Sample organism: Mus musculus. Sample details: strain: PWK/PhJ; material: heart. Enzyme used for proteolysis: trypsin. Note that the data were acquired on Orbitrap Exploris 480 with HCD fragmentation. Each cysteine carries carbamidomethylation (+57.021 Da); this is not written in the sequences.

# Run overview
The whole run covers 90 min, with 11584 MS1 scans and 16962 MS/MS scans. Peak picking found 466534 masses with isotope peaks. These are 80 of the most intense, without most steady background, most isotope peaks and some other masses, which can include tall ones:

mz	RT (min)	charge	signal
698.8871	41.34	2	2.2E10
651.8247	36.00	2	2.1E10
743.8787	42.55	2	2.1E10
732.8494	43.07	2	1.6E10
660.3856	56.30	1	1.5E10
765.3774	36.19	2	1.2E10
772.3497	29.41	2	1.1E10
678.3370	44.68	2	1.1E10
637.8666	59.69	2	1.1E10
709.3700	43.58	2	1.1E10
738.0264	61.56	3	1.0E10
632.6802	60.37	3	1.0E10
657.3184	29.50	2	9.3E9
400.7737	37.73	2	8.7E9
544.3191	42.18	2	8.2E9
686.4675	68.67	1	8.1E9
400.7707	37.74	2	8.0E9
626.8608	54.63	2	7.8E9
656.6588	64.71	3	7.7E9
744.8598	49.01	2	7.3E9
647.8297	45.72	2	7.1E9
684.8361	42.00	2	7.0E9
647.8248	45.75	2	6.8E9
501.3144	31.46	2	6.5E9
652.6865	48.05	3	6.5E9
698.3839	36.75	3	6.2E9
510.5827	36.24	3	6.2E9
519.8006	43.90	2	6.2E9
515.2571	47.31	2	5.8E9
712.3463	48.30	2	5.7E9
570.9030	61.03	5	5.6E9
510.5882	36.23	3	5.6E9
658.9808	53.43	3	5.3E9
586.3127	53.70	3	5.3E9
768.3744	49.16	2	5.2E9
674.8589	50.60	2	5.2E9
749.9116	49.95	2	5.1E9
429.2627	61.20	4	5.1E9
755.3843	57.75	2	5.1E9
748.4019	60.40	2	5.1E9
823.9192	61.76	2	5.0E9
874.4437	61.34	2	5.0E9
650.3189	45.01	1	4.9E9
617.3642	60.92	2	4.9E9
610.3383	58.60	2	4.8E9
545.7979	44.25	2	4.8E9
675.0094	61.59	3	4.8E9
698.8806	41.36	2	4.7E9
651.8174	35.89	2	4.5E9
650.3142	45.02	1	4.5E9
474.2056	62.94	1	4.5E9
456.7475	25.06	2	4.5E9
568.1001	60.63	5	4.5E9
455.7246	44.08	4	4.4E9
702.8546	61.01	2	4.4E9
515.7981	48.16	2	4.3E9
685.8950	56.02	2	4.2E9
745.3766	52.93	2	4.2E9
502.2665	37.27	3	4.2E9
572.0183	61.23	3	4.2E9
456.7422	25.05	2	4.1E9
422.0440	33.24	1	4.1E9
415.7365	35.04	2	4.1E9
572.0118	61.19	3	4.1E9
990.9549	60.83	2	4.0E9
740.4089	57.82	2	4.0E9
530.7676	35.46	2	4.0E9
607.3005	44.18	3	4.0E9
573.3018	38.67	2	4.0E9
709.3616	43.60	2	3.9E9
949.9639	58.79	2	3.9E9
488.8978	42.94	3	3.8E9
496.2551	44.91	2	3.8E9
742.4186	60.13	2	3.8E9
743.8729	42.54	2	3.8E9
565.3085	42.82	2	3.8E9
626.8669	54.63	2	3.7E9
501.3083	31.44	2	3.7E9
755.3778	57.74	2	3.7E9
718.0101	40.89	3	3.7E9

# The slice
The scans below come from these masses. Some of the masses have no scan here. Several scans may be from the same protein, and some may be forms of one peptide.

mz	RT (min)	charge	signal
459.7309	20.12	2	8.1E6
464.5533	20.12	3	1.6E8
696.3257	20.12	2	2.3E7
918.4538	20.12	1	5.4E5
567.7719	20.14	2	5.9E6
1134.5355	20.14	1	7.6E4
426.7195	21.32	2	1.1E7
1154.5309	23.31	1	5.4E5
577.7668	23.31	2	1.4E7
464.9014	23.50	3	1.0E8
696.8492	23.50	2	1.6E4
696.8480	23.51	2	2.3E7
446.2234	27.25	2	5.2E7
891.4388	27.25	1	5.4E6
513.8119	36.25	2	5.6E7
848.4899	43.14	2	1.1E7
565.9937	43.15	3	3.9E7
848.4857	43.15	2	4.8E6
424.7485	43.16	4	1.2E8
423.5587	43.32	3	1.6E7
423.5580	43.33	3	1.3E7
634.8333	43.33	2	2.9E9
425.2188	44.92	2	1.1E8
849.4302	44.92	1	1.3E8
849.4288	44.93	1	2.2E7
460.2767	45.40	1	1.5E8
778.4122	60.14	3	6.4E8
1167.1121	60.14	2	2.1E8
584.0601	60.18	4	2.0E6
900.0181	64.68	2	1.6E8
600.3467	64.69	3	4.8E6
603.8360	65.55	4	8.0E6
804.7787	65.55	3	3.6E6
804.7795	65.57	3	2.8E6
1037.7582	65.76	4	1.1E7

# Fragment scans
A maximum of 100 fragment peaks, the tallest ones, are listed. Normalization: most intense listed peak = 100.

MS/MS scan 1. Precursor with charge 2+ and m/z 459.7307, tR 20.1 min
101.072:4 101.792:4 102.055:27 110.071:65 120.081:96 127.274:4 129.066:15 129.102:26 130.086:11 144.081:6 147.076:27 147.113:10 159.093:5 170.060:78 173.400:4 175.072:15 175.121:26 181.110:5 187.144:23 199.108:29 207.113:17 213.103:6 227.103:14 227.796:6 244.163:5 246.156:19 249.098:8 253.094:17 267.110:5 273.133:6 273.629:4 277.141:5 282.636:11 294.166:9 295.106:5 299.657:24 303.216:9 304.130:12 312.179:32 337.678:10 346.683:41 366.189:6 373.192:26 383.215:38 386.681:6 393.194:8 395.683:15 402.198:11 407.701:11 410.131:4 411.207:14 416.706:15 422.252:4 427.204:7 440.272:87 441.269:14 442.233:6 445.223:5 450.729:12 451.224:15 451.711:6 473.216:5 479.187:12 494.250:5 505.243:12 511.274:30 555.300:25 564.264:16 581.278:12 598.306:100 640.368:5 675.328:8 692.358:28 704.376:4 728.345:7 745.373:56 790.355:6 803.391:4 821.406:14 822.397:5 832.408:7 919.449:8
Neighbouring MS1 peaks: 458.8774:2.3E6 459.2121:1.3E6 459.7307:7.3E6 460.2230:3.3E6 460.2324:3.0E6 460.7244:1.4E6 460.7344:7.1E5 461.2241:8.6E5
Matches:
* PEHDHRK (confidence 0.99)
Protein: Cytochrome c1, heme protein, mitochondrial (Cyc1, Q9D0M3)
Matched peaks: y3 440.272; immonium H 110.071; y5^2 346.683; a2 199.108; y5 692.358; immonium E 102.055; y1-18 129.102; y4 555.300; precursor-17^2 451.224; y6 821.406; y6^2 411.207; b2 227.103; precursor-18^2 450.729; b4 479.187; y1-17 130.086; y6-18^2 402.198; y1 147.113; y5-18^2 337.678; y2 303.216; y5-17 675.328; b6^2 386.681; y6-18 803.391

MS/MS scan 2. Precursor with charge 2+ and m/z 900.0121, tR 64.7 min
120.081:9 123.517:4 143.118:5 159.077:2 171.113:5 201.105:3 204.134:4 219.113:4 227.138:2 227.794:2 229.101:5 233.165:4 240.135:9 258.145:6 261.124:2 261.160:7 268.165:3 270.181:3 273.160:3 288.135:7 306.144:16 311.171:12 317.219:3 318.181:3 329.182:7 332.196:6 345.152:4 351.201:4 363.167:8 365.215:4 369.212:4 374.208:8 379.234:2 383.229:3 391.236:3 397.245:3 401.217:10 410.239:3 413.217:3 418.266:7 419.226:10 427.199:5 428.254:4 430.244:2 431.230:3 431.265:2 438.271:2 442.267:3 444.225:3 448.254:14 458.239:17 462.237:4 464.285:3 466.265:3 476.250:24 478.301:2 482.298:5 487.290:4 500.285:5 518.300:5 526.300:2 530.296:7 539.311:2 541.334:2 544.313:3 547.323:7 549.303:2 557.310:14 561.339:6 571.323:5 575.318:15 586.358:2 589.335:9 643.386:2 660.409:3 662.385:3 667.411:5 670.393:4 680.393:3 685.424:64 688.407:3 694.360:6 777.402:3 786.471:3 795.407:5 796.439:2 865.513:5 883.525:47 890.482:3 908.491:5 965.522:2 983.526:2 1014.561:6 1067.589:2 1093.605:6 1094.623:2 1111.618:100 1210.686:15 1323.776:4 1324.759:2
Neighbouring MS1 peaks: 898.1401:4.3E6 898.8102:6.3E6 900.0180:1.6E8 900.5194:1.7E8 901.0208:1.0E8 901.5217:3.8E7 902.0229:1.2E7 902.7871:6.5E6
Matches:
* GISAFLVPMPTPGLTLGK (confidence 0.99)
Protein: Short-chain specific acyl-CoA dehydrogenase, mitochondrial (Acads, Q07417)
Matched peaks: y11 1111.618; y7 685.424; y9 883.525; b5 476.250; b5-18 458.239; internal-SAF 306.144; y12 1210.686; a5 448.254; b4-18 311.171; internal-ISAF 419.226; b3-18 240.135; b6 589.335; immonium F 120.081; internal-FL 261.160; internal-SAF-18 288.135; b4 329.182; y4 418.266; internal-AFL 332.196; y10 1014.561; y11-18 1093.605; a6 561.339; b3 258.145; internal-PGLTL 482.298; b6-18 571.323; y9-18 865.513; internal-PM 229.101; b2 171.113; y7-18 667.411; internal-PMPT 427.199; a2 143.118; internal-TPGL 369.212; internal-FL-28 233.165; y2 204.134; b7-18 670.393; y13 1323.776; internal-AF 219.113; y9^2 442.267; b7 688.407; internal-PTPGL 466.265; internal-PM-28 201.105; y3 317.219; y8 786.471; a7 660.409; y13^2 662.385; internal-PGL 268.165; internal-AFLV 431.265; internal-SA 159.077

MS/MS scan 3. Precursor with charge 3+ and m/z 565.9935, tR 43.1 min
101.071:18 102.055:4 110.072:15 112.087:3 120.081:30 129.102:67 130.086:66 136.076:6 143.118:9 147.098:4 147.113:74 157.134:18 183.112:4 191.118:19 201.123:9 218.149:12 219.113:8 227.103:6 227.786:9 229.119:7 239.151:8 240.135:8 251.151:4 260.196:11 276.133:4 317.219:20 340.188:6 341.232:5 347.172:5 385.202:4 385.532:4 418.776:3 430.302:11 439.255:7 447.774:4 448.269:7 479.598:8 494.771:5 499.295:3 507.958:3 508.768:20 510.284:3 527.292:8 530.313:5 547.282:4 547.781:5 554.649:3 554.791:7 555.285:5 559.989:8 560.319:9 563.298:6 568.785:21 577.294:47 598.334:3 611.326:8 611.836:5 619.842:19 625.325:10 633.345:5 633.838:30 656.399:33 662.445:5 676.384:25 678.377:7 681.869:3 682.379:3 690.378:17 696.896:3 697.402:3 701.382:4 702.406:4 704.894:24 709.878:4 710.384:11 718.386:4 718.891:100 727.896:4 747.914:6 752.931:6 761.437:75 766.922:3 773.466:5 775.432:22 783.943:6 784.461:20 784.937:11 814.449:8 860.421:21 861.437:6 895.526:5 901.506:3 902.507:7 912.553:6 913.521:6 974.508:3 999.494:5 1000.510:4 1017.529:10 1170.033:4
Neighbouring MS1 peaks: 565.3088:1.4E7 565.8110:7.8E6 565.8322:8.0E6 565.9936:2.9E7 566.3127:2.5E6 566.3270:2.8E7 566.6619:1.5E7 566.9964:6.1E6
Matches:
* AIRGEAFDRHLLGLK (confidence 0.99)
Protein: Carnitine O-acetyltransferase (Crat, P47934)
Matched peaks: b13^2 718.891; y1 147.113; y1-18 129.102; y1-17 130.086; b10^2 577.294; immonium F 120.081; b11^2 633.838; b14^2 775.432; b8 860.421; b10-17^2 568.785; b9^2 508.768; y3 317.219; b4-17^2 191.118; a2 157.134; b12^2 690.378; immonium H 110.072; b13-17^2 710.384; y4 430.302; y2 260.196; b11-17^2 625.325; precursor-17^3 560.319; b5 527.292; internal-AF 219.113; precursor-18^3 559.989; y12^2 678.377; y13-17^2 747.914; b9-17 999.494; b3 341.232; internal-HL 251.151; b13-18^2 709.878; immonium E 102.055; a5 499.295; b12-17^2 681.869; b6 598.334; immonium R-17 112.087; y7^2 418.776; b14-17^2 766.922

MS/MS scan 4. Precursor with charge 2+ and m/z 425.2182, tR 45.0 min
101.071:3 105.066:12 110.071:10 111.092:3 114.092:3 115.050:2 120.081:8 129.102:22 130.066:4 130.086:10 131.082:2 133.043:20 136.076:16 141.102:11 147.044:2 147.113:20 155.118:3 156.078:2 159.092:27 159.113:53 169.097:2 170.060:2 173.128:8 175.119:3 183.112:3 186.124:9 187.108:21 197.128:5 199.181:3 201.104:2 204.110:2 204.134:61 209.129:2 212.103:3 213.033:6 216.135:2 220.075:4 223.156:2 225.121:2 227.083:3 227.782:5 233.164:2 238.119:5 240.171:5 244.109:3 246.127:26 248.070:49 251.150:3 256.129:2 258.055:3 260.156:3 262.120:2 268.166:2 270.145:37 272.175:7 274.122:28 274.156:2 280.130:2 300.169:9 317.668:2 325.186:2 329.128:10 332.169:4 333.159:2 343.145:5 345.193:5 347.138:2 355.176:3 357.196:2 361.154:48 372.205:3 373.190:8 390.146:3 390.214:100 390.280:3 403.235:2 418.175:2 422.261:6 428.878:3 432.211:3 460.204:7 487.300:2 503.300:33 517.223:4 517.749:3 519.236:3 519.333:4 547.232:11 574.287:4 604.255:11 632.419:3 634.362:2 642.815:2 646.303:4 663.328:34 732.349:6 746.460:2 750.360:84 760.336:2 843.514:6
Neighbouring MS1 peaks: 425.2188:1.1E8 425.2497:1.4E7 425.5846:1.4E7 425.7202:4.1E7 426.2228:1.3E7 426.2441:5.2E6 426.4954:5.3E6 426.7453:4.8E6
Matches:
* VSCLWGK (confidence 0.99)
Protein: Hemoglobin subunit beta-1 (Hbb-b1, P02088) (or a close relative)
Matched peaks: y3 390.214; y6 750.360; y2 204.134; a2 159.113; internal-SC 248.070; internal-SCL 361.154; y5 663.328; y4 503.300; internal-CL 274.122; immonium W 159.092; internal-CL-28 246.127; y1-18 129.102; b2 187.108; y1 147.113; immonium C(cam) 133.043; internal-SCLW 547.232; y1-17 130.086; b3-18 329.128; y2-18 186.124; internal-LW 300.169; y3-17 373.190; internal-LW-28 272.175; internal-CLW 460.204; y6-18 732.349; internal-SCL-18 343.145; internal-CLWG 517.223; internal-SC-28 220.075; b5 646.303; y5^2 332.169; y3-18 372.205; internal-WG 244.109; b2-18 169.097; b3 347.138

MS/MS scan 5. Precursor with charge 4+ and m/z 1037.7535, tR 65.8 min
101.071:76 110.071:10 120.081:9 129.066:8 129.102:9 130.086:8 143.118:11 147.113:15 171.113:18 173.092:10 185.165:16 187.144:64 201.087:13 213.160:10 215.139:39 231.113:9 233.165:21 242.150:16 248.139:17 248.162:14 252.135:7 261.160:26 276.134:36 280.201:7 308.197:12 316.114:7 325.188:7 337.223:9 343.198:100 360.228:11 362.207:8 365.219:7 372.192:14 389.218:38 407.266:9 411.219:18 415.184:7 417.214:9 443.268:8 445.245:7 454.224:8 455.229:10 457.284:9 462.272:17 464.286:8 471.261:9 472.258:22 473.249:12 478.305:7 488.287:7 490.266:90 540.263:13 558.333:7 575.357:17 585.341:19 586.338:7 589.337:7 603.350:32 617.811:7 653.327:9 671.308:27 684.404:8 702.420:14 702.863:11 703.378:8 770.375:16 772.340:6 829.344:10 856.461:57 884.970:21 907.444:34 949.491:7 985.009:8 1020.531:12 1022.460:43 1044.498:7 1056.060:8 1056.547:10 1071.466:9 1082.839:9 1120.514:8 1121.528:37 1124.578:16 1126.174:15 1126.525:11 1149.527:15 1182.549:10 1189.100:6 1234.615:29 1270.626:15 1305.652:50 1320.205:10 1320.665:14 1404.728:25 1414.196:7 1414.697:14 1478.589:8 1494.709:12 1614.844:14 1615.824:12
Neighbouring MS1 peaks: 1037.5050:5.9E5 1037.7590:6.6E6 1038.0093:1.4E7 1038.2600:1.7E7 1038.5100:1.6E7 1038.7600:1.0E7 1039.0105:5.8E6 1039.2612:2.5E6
Matches:
* TLQFIVAEDGSCGMVYEHAAAEGPPIVALVDHVMEYTK (confidence 0.99)
Protein: Carnitine O-acetyltransferase (Crat, P47934)
Matched peaks: b3 343.198; b4 490.266; immonium Q 101.071; a2 187.144; y15^2 856.461; y11 1305.652; y8 1022.460; b2 215.139; internal-LQF 389.218; y9 1121.528; internal-QF 276.134; y7 907.444; b5 603.350; y10 1234.615; y5 671.308; internal-FI 261.160; y12 1404.728; b4-18 472.258; internal-FI-28 233.165; y16^2 884.970; b5-18 585.341; internal-VA 171.113; y3 411.219; internal-QF-28 248.139; a4 462.272; a5 575.357; y6 770.375; internal-LQ 242.150; internal-IV-28 185.165; y21^2 1124.578; y32^3 1149.527; y1 147.113; y23^2 1270.626; y26^2 13C 1414.697; b6 702.420; y14 1614.844; y2 248.162; internal-AE 201.087; y4 540.263; internal-PPI 308.197; y19^2 1020.531; internal-VA-28 143.118; internal-FIV 360.228; y12^2 702.863; immonium H 110.071; internal-IV 213.160; y33^3 1182.549; b10-18 1056.547; internal-AE-28 173.092; y11^2 653.327; y1-18 129.102; internal-PPIV 407.266; immonium F 120.081; y30^3 1082.839; y1-17 130.086; b6-18 684.404; y20^2 1056.060; y7^2 454.224; y18^2 985.009; y26^2 1414.196; internal-GPP 252.135; y17^2 949.491; y10^2 617.811; y29^3 1044.498; b3-18 325.188; internal-VAED 415.184; internal-GPPI 365.219; internal-PPIVA 478.305; internal-AED 316.114; internal-QFIV 488.287; y22^2 1189.100

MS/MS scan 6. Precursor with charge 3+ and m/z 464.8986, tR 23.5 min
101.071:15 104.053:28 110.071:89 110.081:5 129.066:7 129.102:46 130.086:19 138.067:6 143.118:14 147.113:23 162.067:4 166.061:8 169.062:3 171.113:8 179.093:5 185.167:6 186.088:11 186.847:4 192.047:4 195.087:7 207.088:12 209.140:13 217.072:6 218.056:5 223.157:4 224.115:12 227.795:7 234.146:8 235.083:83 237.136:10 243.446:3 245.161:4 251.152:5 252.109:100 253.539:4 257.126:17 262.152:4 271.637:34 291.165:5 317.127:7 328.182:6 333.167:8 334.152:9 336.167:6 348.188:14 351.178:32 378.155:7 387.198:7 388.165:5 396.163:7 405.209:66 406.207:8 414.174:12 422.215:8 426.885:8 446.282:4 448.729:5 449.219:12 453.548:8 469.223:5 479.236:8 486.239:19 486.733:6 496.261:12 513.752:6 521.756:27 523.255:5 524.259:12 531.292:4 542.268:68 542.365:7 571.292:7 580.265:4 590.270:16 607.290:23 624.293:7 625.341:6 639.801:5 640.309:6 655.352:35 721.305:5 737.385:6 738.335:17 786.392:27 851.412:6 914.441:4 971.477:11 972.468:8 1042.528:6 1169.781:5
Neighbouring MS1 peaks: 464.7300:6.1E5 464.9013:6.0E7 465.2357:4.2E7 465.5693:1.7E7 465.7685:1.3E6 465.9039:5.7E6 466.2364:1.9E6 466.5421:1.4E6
Matches:
* NHVAGQMLHGGGSK (confidence 0.99)
Protein: Carnitine O-acetyltransferase (Crat, P47934)
Matched peaks: b2 252.109; immonium H 110.071; b2-17 235.083; y6 542.268; y5 405.209; y1-18 129.102; y7 655.352; y6^2 271.637; b3 351.178; immonium M 104.053; y11^2 521.756; y8 786.392; y1 147.113; b6 607.290; y10^2 486.239; y1-17 130.086; b7 738.335; internal-AGQ 257.126; b6-17 590.270; immonium Q 101.071; y4 348.188; internal-VA-28 143.118; internal-HV-28 209.140; a2 224.115; y9-17^2 449.219; y6-18 524.259; internal-GQ 186.088; y10 971.477; internal-HV 237.136; b3-17 334.152; y13^3 426.885; b3-18 333.167; b5 479.236; b4 422.215; internal-VA 171.113; y2 234.146; y12^2 571.292; internal-AG 129.066; internal-GQM 317.127; y5-18 387.198; internal-HG 195.087; y7^2 328.182; b8 851.412; y9-18^2 448.729; b10^2 523.255; y3 291.165; internal-LH 251.152; b7-17 721.305; internal-AGQM 388.165; y9 914.441; internal-LH-28 223.157

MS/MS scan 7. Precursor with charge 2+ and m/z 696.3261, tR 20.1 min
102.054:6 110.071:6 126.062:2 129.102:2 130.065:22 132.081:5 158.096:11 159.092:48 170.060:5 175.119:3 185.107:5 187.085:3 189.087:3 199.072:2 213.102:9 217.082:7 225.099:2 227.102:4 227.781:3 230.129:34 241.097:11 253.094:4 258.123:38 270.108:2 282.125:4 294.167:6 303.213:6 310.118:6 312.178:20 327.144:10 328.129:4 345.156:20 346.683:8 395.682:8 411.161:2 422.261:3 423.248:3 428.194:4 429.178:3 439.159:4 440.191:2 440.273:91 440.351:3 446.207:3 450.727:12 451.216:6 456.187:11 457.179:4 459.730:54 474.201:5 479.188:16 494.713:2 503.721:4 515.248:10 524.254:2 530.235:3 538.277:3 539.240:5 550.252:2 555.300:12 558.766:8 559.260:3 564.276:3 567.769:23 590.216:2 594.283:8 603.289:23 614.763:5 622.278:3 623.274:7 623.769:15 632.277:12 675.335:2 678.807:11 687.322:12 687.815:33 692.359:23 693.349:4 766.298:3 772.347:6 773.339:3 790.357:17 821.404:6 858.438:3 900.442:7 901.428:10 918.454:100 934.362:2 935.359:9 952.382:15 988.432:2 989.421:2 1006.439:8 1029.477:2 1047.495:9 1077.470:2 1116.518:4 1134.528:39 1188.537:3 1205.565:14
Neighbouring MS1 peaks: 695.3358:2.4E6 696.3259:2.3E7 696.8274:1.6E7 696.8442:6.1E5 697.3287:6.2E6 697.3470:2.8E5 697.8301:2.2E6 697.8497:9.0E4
Compared with scan 1, this peptide measures about 473.19 Da heavier. The two peak together, so the shorter may have broken off the longer in the ion source. Shared peaks include that scan's y2, y3, y4, y5, y5^2 and y6. Moved by the same mass, divided by the ion's charge: that scan's b4 to 952.382 (b8 here), b6^2 to 623.274 (b10^2 here).
Matches:
* WASEPEHDHRK (confidence 0.99)
Protein: Cytochrome c1, heme protein, mitochondrial (Cyc1, Q9D0M3)
Matched peaks: y7 918.454; y3 440.273; y7^2 459.730; immonium W 159.092; y9 1134.528; b2 258.123; a2 230.129; precursor-17^2 687.815; y9^2 567.769; y10^2 603.289; y5 692.359; b3 345.156; internal-PEHD 479.188; b8 952.382; y10 1205.565; precursor-18^2 687.322; y4 555.300; y7-18^2 450.727; b4-18 456.187; y8-18^2 515.248; y7-17 901.428; b3-18 327.144; y8 1047.495; y5^2 346.683; y10-18^2 594.283; y9-18^2 558.766; b10^2 623.274; internal-SE 217.082; y7-18 900.442; immonium H 110.071; y6 821.404; y2 303.213; immonium E 102.054; internal-HR 294.167; internal-PEHDHR 772.347; y7-17^2 451.216; b4 474.201; b10-17^2 614.763; y9-18 1116.518; internal-EP 227.102; internal-HD 253.094; y3-17 423.248; a4 446.207; internal-SE-28 189.087; y10-17 1188.537; y9-17^2 559.260; y4-17 538.277; y3-18 422.261; y8-18 1029.477; b8-18 934.362; internal-SE-18 199.072; y5-17 675.335; y1-18 129.102; y8^2 524.254; internal-HD-28 225.099

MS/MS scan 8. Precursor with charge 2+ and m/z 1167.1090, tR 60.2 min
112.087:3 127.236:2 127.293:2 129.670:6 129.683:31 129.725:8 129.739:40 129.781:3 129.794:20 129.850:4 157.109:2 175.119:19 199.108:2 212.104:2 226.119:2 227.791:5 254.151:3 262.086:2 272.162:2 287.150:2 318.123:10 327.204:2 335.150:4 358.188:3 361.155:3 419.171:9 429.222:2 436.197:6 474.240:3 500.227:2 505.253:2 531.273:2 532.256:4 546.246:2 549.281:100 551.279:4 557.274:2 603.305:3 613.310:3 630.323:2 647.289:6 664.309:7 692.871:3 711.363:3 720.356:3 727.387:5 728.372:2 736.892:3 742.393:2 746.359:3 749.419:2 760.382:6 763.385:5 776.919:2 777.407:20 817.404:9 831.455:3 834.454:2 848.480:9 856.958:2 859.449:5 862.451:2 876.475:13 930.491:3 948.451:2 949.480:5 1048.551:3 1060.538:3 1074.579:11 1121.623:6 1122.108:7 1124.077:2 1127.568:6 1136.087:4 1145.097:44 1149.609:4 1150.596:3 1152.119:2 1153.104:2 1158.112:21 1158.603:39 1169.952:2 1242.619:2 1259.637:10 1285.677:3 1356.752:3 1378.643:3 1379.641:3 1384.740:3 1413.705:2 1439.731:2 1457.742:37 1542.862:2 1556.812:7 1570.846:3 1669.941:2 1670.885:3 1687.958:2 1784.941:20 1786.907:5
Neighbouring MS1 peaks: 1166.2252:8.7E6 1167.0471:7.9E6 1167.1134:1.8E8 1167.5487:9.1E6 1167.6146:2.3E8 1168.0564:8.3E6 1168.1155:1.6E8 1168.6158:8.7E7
Matches:
* LTGMAFRVPTPNVSVVDLTCR (confidence 0.99)
Protein: Glyceraldehyde-3-phosphate dehydrogenase (Gapdh, P16858) (or a close relative)
Matched peaks: y4 549.281; precursor-17^2 1158.603; y13 1457.742; precursor-18^2 1158.112; b7 777.407; b17 1784.941; y1 175.119; b8 876.475; b10 1074.579; y2-17 318.123; y11 1259.637; y3-17 419.171; a8 848.480; y14 1556.812; y5 664.309; b7-17 760.382; y5-17 647.289; y3 436.197; y8 949.480; b8-17 859.449; b14-18^2 727.387; y6 763.385; y4-17 532.256; y2 335.150; b12 1285.677; b13 1384.740; immonium R-17 112.087; y6-17 746.359; b5 474.240; y9 1048.551; internal-TGMA 361.155; b15 1570.846; b13^2 692.871; b6-18 603.305; a13 1356.752; y16^2 930.491; b3-18 254.151; y13-18 1439.731; internal-TC 262.086; b15-18^2 776.919; b3 272.162; y15^2 856.958; internal-PT 199.108; y7 862.451; y11-17 1242.619; y11^2 630.323; y4-18 531.273; y1-18 157.109; internal-PN 212.104

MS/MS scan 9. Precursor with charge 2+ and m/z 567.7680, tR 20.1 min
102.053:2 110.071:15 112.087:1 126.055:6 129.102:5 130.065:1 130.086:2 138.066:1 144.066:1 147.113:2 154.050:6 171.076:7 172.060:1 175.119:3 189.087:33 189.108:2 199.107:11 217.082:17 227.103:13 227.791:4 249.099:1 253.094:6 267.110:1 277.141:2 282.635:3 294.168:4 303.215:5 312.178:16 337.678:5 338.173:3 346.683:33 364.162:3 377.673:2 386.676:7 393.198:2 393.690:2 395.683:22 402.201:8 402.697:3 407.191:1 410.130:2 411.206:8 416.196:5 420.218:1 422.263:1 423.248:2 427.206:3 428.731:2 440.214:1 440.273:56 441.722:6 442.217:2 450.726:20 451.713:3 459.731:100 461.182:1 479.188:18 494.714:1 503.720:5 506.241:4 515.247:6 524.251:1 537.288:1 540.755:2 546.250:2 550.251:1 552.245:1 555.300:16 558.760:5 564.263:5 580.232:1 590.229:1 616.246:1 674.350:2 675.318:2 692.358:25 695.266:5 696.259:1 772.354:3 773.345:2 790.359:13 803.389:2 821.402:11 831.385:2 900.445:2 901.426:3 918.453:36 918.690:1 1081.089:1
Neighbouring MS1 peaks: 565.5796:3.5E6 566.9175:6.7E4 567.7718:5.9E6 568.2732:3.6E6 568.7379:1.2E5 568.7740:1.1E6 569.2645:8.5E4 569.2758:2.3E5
Against scan 1, this peptide measures about 216.07 Da heavier. The two peak together, so the shorter may have broken off the longer in the ion source. Recurring here: scan 1's y1, y2, y3, y4, y5, y5^2, y6 and y6^2. Moved by the same mass, divided by the ion's charge: that scan's b4 to 695.266 (b6 here), b6^2 to 494.714 (b8^2 here).
Matches:
* SEPEHDHRK (confidence 0.99)
Protein: Cytochrome c1, heme protein, mitochondrial (Cyc1, Q9D0M3)
Matched peaks: y7^2 459.731; y3 440.273; y7 918.453; a2 189.087; y5^2 346.683; y5 692.358; y7-18^2 450.726; internal-PEHD 479.188; b2 217.082; y4 555.300; immonium H 110.071; internal-EP 227.103; internal-EP-28 199.107; y6 821.402; y6^2 411.206; y6-18^2 402.201; y8-18^2 515.247; internal-HD 253.094; y1-18 129.102; b6 695.266; precursor-18^2 558.760; y5-18^2 337.678; y2 303.215; internal-HR 294.168; y7-17 901.426; internal-PEH 364.162; y5-17^2 338.173; y3-17 423.248; y1 147.113; y5-18 674.350; internal-HDHR 546.250; immonium E 102.053; y7-18 900.445; y6-18 803.389; y1-17 130.086; internal-PEHDH 616.246; y3-18 422.263; y8^2 524.251; immonium R-17 112.087; a5 552.245; internal-EH 267.110; b8^2 494.714; internal-EH-18 249.099; y4-18 537.288; b5 580.232

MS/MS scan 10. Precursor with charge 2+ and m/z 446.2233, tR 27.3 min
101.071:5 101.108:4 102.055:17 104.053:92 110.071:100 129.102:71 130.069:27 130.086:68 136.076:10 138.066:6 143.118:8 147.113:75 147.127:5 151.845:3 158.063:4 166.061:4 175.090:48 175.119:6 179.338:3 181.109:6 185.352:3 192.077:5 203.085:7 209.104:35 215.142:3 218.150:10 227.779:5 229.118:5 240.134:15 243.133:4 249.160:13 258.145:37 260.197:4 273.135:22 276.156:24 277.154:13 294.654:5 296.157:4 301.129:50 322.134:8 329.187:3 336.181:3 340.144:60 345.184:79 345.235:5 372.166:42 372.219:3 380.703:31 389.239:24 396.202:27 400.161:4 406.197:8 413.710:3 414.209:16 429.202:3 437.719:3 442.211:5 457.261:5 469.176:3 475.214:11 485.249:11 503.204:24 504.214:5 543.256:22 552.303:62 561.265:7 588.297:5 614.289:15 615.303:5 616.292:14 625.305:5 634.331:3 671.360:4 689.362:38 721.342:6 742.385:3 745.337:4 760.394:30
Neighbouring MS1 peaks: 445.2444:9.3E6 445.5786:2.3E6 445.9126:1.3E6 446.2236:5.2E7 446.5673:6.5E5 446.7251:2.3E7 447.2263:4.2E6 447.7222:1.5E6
Matches:
* MAHYLEK (confidence 0.99)
Protein: Carnitine O-acetyltransferase (Crat, P47934)
Matched peaks: immonium H 110.071; immonium M 104.053; y5^2 345.184; y1 147.113; y1-18 129.102; y1-17 130.086; y4 552.303; b3 340.144; internal-HY 301.129; a2 175.090; internal-AHY 372.166; y5 689.362; y2-18 258.145; internal-AH 209.104; y6^2 380.703; y6 760.394; y2 276.156; b4 503.204; y3 389.239; internal-HY-28 273.135; internal-HYLE 543.256; immonium E 102.055; b5 616.292; internal-YL-28 249.160; internal-YL 277.154; internal-AHYL 485.249; a4 475.214; immonium Y 136.076; b3-18 322.134; internal-YLE 406.197; b2 203.085; internal-AH-28 181.109; a5 588.297; immonium K 101.108; internal-LE 243.133; b6 745.337; y6-18 742.385; y5-18^2 336.181

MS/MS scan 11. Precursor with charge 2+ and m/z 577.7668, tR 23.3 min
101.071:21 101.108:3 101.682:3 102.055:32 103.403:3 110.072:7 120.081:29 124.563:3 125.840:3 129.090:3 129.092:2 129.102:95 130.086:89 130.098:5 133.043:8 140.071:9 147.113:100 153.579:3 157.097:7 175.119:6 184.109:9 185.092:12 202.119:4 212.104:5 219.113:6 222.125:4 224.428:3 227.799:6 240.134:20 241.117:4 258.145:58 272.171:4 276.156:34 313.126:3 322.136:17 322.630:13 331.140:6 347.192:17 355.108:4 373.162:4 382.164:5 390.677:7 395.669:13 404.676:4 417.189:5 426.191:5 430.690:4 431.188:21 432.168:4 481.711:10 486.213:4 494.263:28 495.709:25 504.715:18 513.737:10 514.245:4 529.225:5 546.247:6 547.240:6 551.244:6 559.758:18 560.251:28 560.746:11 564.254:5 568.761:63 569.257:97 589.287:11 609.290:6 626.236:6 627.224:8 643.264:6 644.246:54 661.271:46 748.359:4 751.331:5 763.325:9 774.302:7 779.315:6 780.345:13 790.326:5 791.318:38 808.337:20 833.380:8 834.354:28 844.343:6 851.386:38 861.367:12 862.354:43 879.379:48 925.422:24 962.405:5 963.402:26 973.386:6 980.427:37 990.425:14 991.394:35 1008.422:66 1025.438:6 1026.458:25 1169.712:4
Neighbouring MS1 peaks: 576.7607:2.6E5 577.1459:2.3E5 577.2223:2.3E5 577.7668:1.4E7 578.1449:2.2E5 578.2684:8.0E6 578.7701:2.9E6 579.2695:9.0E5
Matches:
* QTCRDFAEK (confidence 0.99)
Protein: Short-chain specific acyl-CoA dehydrogenase, mitochondrial (Acads, Q07417)
Matched peaks: y1 147.113; precursor-17^2 569.257; y1-18 129.102; y1-17 130.086; b8 1008.422; precursor-18^2 568.761; y2-18 258.145; b5-17 644.246; b7 879.379; b5 661.271; b7-17 862.354; a7 851.386; b6-17 791.318; a8 980.427; b8-17 991.394; y2 276.156; immonium E 102.055; immonium F 120.081; y4 494.263; b8-18^2 495.709; y8 1026.458; y7 925.422; b7-18^2 431.188; a1 101.071; b6 808.337; b8^2 504.715; b5-18^2 322.136; y3 347.192; b5-17^2 322.630; b6-18^2 395.669; a6 780.345; b7-18 861.367; y8^2 513.737; immonium C(cam) 133.043; b4 546.247; internal-FA 219.113; y5 609.290; b5^2 331.140; b5-18 643.264; b2-18 212.104; b6-18 790.326; b4-17 529.225; internal-CRD 432.168; a2 202.119; b6^2 404.676; y6-17 748.359; immonium K 101.108

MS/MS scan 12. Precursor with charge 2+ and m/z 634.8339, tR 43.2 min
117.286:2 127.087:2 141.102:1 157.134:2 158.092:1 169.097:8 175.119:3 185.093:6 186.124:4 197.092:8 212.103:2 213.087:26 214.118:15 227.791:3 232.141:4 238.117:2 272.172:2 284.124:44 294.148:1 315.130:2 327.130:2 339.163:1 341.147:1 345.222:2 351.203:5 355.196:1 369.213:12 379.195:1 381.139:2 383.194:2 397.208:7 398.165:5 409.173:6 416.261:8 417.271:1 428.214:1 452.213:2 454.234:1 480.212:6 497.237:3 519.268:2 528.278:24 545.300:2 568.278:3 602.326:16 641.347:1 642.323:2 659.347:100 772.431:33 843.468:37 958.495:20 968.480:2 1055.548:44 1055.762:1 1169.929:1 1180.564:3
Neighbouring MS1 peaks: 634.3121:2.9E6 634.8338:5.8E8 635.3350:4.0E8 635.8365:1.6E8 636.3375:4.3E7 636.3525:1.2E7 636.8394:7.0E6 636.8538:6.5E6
Matches:
* VNPDAIGGEALGR (confidence 0.99)
Protein: a variant or close relative of Hemoglobin subunit beta-1 (Hbb-b1, P02088)
Matched peaks: y7 659.347; internal-PDA 284.124; y11 1055.548; y9 843.468; y8 772.431; internal-PD 213.087; y11^2 528.278; y10 958.495; y6 602.326; b2 214.118; y4 416.261; b2-17 197.092; internal-PDAI 397.208; internal-PD-28 185.093; b4-17 409.173; b5-17 480.212; internal-NPDA 398.165; a2 186.124; y2 232.141; y1 175.119; b5 497.237; y5 545.300; y3 345.222; internal-NP 212.103; y7-17 642.323; internal-GGEA 315.130; y11-18^2 519.268; internal-NPD 327.130; b3-17 294.148; y1-17 158.092

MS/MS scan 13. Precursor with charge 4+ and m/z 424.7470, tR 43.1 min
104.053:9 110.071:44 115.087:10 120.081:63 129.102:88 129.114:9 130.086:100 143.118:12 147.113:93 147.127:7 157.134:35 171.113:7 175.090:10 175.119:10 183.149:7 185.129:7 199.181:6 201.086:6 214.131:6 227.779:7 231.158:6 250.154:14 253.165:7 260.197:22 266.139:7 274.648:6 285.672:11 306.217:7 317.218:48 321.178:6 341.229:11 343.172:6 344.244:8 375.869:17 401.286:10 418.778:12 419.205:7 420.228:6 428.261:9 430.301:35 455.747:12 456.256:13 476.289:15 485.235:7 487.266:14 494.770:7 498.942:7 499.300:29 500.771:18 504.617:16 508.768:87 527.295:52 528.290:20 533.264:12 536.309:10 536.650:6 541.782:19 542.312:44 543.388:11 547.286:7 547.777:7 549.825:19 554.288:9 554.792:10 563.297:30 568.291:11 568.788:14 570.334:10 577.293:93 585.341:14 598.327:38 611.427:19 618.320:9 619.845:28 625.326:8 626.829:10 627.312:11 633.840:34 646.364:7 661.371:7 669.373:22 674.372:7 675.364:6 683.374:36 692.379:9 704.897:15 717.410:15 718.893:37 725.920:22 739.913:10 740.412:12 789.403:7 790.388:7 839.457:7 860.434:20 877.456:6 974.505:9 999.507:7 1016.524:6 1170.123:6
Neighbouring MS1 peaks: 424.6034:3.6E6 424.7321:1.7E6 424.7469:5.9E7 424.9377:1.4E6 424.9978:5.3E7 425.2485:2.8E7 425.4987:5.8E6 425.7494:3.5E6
Same neutral mass as scan 3, in a different charge state and at about the same time. Recurring here: that scan's b10^2, b11^2, b13^2, y1, y2, y3, y4 and y7^2.
Matches:
* AIRGEAFDRHLLGLK (confidence 0.99)
Protein: Carnitine O-acetyltransferase (Crat, P47934)
Matched peaks: y1-17 130.086; b10^2 577.293; y1 147.113; y1-18 129.102; b9^2 508.768; immonium F 120.081; b5 527.295; y3 317.218; y14^3 542.312; immonium H 110.071; b6 598.327; b13^2 718.893; y4 430.301; a2 157.134; b11^2 633.840; a5 499.300; y12-18^2 669.373; y2 260.197; b8 860.434; y9^2 549.825; y13^3 504.617; y8^2 476.289; b10-17^2 568.788; y10^2 585.341; internal-IRGE 456.256; internal-LG-28 143.118; y7^2 418.778; b3 341.229; y5 543.388; b10-18^2 568.291; a6 570.334; immonium R 129.114; b11-17^2 625.326; b9-17 999.507; internal-FDR 419.205; b2 185.129; internal-LG 171.113; internal-EA 201.086; b9 1016.524; internal-RG 214.131; internal-RGE 343.172

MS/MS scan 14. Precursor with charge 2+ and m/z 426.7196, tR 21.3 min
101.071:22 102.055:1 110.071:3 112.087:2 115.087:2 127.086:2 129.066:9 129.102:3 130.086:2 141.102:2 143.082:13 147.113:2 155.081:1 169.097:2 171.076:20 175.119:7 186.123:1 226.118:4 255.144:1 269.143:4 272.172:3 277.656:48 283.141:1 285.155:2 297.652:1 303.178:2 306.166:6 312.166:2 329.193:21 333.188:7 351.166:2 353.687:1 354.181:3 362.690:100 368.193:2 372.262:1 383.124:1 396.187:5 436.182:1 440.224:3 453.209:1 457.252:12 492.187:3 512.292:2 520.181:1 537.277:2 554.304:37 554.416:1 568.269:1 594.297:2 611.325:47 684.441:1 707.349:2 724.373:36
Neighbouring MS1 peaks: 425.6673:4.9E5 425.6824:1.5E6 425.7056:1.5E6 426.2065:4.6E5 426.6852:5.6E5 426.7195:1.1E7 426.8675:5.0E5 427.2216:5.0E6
Matches:
* PSGGPQPGR (confidence 0.70)
* PGPSGQPGR (confidence 0.05)
* other (confidence 0.25)
Matched peaks for the leading candidate: y5^2 277.656; y6 611.325; y5 554.304; immonium Q 101.071; y3 329.193; y4 457.252; y1 175.119; y6^2 306.166; b5 396.187; internal-PQ 226.118; y5-17^2 269.143; y4-17 440.224; y3-17 312.166; y5-17 537.277; y6-17 594.297; a5 368.193; internal-GP-28 127.086; immonium R-17 112.087; internal-GPQ 283.141; internal-GP 155.081; y6-17^2 297.652

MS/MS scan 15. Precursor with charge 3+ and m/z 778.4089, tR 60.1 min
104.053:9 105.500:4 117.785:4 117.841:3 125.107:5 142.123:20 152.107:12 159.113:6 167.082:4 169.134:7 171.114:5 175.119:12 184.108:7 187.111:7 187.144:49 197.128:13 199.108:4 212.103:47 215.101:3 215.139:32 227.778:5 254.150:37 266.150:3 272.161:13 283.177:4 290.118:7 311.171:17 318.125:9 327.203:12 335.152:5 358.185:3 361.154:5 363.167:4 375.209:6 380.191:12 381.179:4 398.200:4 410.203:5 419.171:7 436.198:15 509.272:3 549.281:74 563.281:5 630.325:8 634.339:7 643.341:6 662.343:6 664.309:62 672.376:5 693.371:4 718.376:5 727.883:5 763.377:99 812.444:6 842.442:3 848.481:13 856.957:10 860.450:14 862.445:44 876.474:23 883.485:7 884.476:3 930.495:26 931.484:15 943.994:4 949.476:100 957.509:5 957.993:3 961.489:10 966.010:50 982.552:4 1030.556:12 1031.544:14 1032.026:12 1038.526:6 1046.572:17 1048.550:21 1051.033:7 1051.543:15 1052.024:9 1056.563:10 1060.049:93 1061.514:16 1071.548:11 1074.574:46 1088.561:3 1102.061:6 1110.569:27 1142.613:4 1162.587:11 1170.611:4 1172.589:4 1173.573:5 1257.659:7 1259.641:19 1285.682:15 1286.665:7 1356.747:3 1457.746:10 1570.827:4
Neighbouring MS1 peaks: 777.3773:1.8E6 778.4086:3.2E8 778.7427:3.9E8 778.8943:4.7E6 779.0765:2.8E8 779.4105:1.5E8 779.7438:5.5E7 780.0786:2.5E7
Same neutral mass as scan 8, at another charge and at about the same time. Shared peaks include scan 8's y7, y8, y9, y11, y11^2, y13, y15^2 and y16^2.
Matches:
* LTGMAFRVPTPNVSVVDLTCR (confidence 0.99)
Protein: Glyceraldehyde-3-phosphate dehydrogenase (Gapdh, P16858) (or a close relative)
Matched peaks: y8 949.476; y6 763.377; y19^2 1060.049; y4 549.281; y5 664.309; y17^2 966.010; a2 187.144; internal-PN 212.103; b10 1074.574; y7 862.445; b3-18 254.150; b2 215.139; y20^2 1110.569; y16^2 930.495; b8 876.474; y9 1048.550; y11 1259.641; internal-PNV 311.171; y19-18^2 13C 1051.543; y3 436.198; b12 1285.682; b2-18 197.128; a8 848.481; b3 272.161; y1 175.119; y10 1162.587; b20-17^2 1071.548; b10-18 1056.563; y15^2 856.957; y13 1457.746; immonium M 104.053; y2-17 318.125; y11^2 630.325; b12-18^2 634.339; y3-17 419.171; internal-TGM 290.118; internal-PN-28 184.108; y19-18^2 1051.033; b12^2 643.341; y20-17^2 1102.061; y2 335.152; y17-17^2 957.509; internal-PTPN 410.203; internal-TGMA 361.154; b14-17^2 727.883; internal-PT-28 171.114; internal-PT 199.108; b15 1570.827; internal-PNVS 398.200; internal-PTPNV 509.272; internal-VD 215.101

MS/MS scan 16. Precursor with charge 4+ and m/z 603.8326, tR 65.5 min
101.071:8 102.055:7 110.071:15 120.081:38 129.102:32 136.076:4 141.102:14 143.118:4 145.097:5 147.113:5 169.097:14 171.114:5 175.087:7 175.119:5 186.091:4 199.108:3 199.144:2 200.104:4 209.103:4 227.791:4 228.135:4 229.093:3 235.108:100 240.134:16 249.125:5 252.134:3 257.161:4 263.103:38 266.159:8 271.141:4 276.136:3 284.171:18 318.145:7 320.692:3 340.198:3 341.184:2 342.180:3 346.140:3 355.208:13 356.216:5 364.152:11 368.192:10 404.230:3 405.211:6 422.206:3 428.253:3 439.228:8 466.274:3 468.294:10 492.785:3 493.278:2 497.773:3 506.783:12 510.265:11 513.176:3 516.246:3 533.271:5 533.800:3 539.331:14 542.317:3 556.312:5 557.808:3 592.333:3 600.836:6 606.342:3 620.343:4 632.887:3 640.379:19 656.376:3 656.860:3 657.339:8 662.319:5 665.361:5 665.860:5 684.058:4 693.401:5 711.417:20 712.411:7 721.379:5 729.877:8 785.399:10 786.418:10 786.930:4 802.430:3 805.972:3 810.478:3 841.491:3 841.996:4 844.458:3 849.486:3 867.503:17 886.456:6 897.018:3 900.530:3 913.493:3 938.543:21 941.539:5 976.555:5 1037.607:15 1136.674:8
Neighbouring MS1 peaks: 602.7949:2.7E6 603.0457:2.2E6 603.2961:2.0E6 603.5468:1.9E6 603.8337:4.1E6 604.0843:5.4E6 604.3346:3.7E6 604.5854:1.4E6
Matches:
* DFTPAAQAAFQKVVAGVATALAHK (confidence 0.99)
Protein: Hemoglobin subunit beta-1 (Hbb-b1, P02088) (or a close relative)
Matched peaks: a2 235.108; immonium F 120.081; b2 263.103; y1-18 129.102; y10 938.543; y7 711.417; y6 640.379; y2 284.171; y9 867.503; internal-PAA 240.134; y11 1037.607; immonium H 110.071; y5 539.331; internal-PA 169.097; internal-PA-28 141.102; y3 355.208; b3 364.152; internal-PAAQAA 510.265; y4 468.294; internal-PAAQ 368.192; y2-18 266.159; immonium Q 101.071; y12 1136.674; internal-PAAQA 439.228; y20^2 976.555; internal-FT 249.125; y7-18 693.401; internal-VA 171.114; y1 147.113; y7^2 356.216; internal-AAQ 271.141; internal-VAG 228.135; internal-VA-28 143.118; y17^2 13C 841.996; internal-QK 257.161; internal-AH 209.103; internal-AQ 200.104; internal-FQ 276.136; y17^2 841.491; y16^2 805.972; internal-AAQA 342.180; internal-TP 199.108; b3-18 346.140; y8 810.478; y6^2 320.692; y9-18 849.486; y18-17^2 897.018; internal-FQK 404.230; y13^2 632.887; internal-VV 199.144; internal-TPAA 341.184

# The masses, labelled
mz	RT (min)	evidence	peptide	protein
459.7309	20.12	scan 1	PEHDHRK	Cyc1
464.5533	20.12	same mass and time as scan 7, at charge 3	WASEPEHDHRK	Cyc1
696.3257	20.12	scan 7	WASEPEHDHRK	Cyc1
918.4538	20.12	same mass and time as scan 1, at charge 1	PEHDHRK	Cyc1
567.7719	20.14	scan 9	SEPEHDHRK	Cyc1
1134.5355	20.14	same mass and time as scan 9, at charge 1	SEPEHDHRK	Cyc1
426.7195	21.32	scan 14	PSGGPQPGR (uncertain)	-
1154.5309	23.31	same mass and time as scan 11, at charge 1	QTCRDFAEK	Acads
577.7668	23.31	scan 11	QTCRDFAEK	Acads
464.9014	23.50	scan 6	NHVAGQMLHGGGSK	Crat
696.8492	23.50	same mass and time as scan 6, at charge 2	NHVAGQMLHGGGSK	Crat
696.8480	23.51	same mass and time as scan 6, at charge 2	NHVAGQMLHGGGSK	Crat
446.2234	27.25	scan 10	MAHYLEK	Crat
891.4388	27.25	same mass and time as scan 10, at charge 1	MAHYLEK	Crat
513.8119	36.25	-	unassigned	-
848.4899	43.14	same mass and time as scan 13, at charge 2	AIRGEAFDRHLLGLK	Crat
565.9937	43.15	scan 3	AIRGEAFDRHLLGLK	Crat
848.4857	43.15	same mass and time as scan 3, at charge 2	AIRGEAFDRHLLGLK	Crat
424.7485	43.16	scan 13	AIRGEAFDRHLLGLK	Crat
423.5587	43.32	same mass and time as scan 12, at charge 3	VNPDAIGGEALGR	a variant or close relative of Hbb-b1
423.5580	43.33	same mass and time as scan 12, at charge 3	VNPDAIGGEALGR	a variant or close relative of Hbb-b1
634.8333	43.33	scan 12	VNPDAIGGEALGR	a variant or close relative of Hbb-b1
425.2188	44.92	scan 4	VSCLWGK	Hbb-b1 (or a close relative)
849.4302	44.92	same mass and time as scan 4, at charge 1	VSCLWGK	Hbb-b1 (or a close relative)
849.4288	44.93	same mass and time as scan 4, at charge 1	VSCLWGK	Hbb-b1 (or a close relative)
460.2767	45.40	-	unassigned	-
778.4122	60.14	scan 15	LTGMAFRVPTPNVSVVDLTCR	Gapdh (or a close relative)
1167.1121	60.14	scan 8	LTGMAFRVPTPNVSVVDLTCR	Gapdh (or a close relative)
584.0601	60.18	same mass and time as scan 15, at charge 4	LTGMAFRVPTPNVSVVDLTCR	Gapdh (or a close relative)
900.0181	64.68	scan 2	GISAFLVPMPTPGLTLGK	Acads
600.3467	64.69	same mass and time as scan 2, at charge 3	GISAFLVPMPTPGLTLGK	Acads
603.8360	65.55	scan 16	DFTPAAQAAFQKVVAGVATALAHK	Hbb-b1 (or a close relative)
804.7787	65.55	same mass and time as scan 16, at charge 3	DFTPAAQAAFQKVVAGVATALAHK	Hbb-b1 (or a close relative)
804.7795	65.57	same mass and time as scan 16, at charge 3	DFTPAAQAAFQKVVAGVATALAHK	Hbb-b1 (or a close relative)
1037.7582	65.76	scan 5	TLQFIVAEDGSCGMVYEHAAAEGPPIVALVDHVMEYTK	Crat

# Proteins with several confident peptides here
- Scans 1, 7 and 9: 3 peptides of Cytochrome c1, heme protein, mitochondrial (Cyc1, Q9D0M3). These scans cover residues 276-286 of its 325 residues.
- Scans 2 and 11: 2 peptides of Short-chain specific acyl-CoA dehydrogenase, mitochondrial (Acads, Q07417). These scans cover residues 43-51 and 209-226 of its 412 residues.
- Scans 3, 5, 6, 10 and 13: 4 peptides of Carnitine O-acetyltransferase (Crat, P47934). These scans cover residues 302-315, 326-363, 510-524 and 603-609 of its 626 residues.
- Scans 4, 12 and 16: 3 peptides of Hemoglobin subunit beta-1 (Hbb-b1, P02088) or of its close relatives.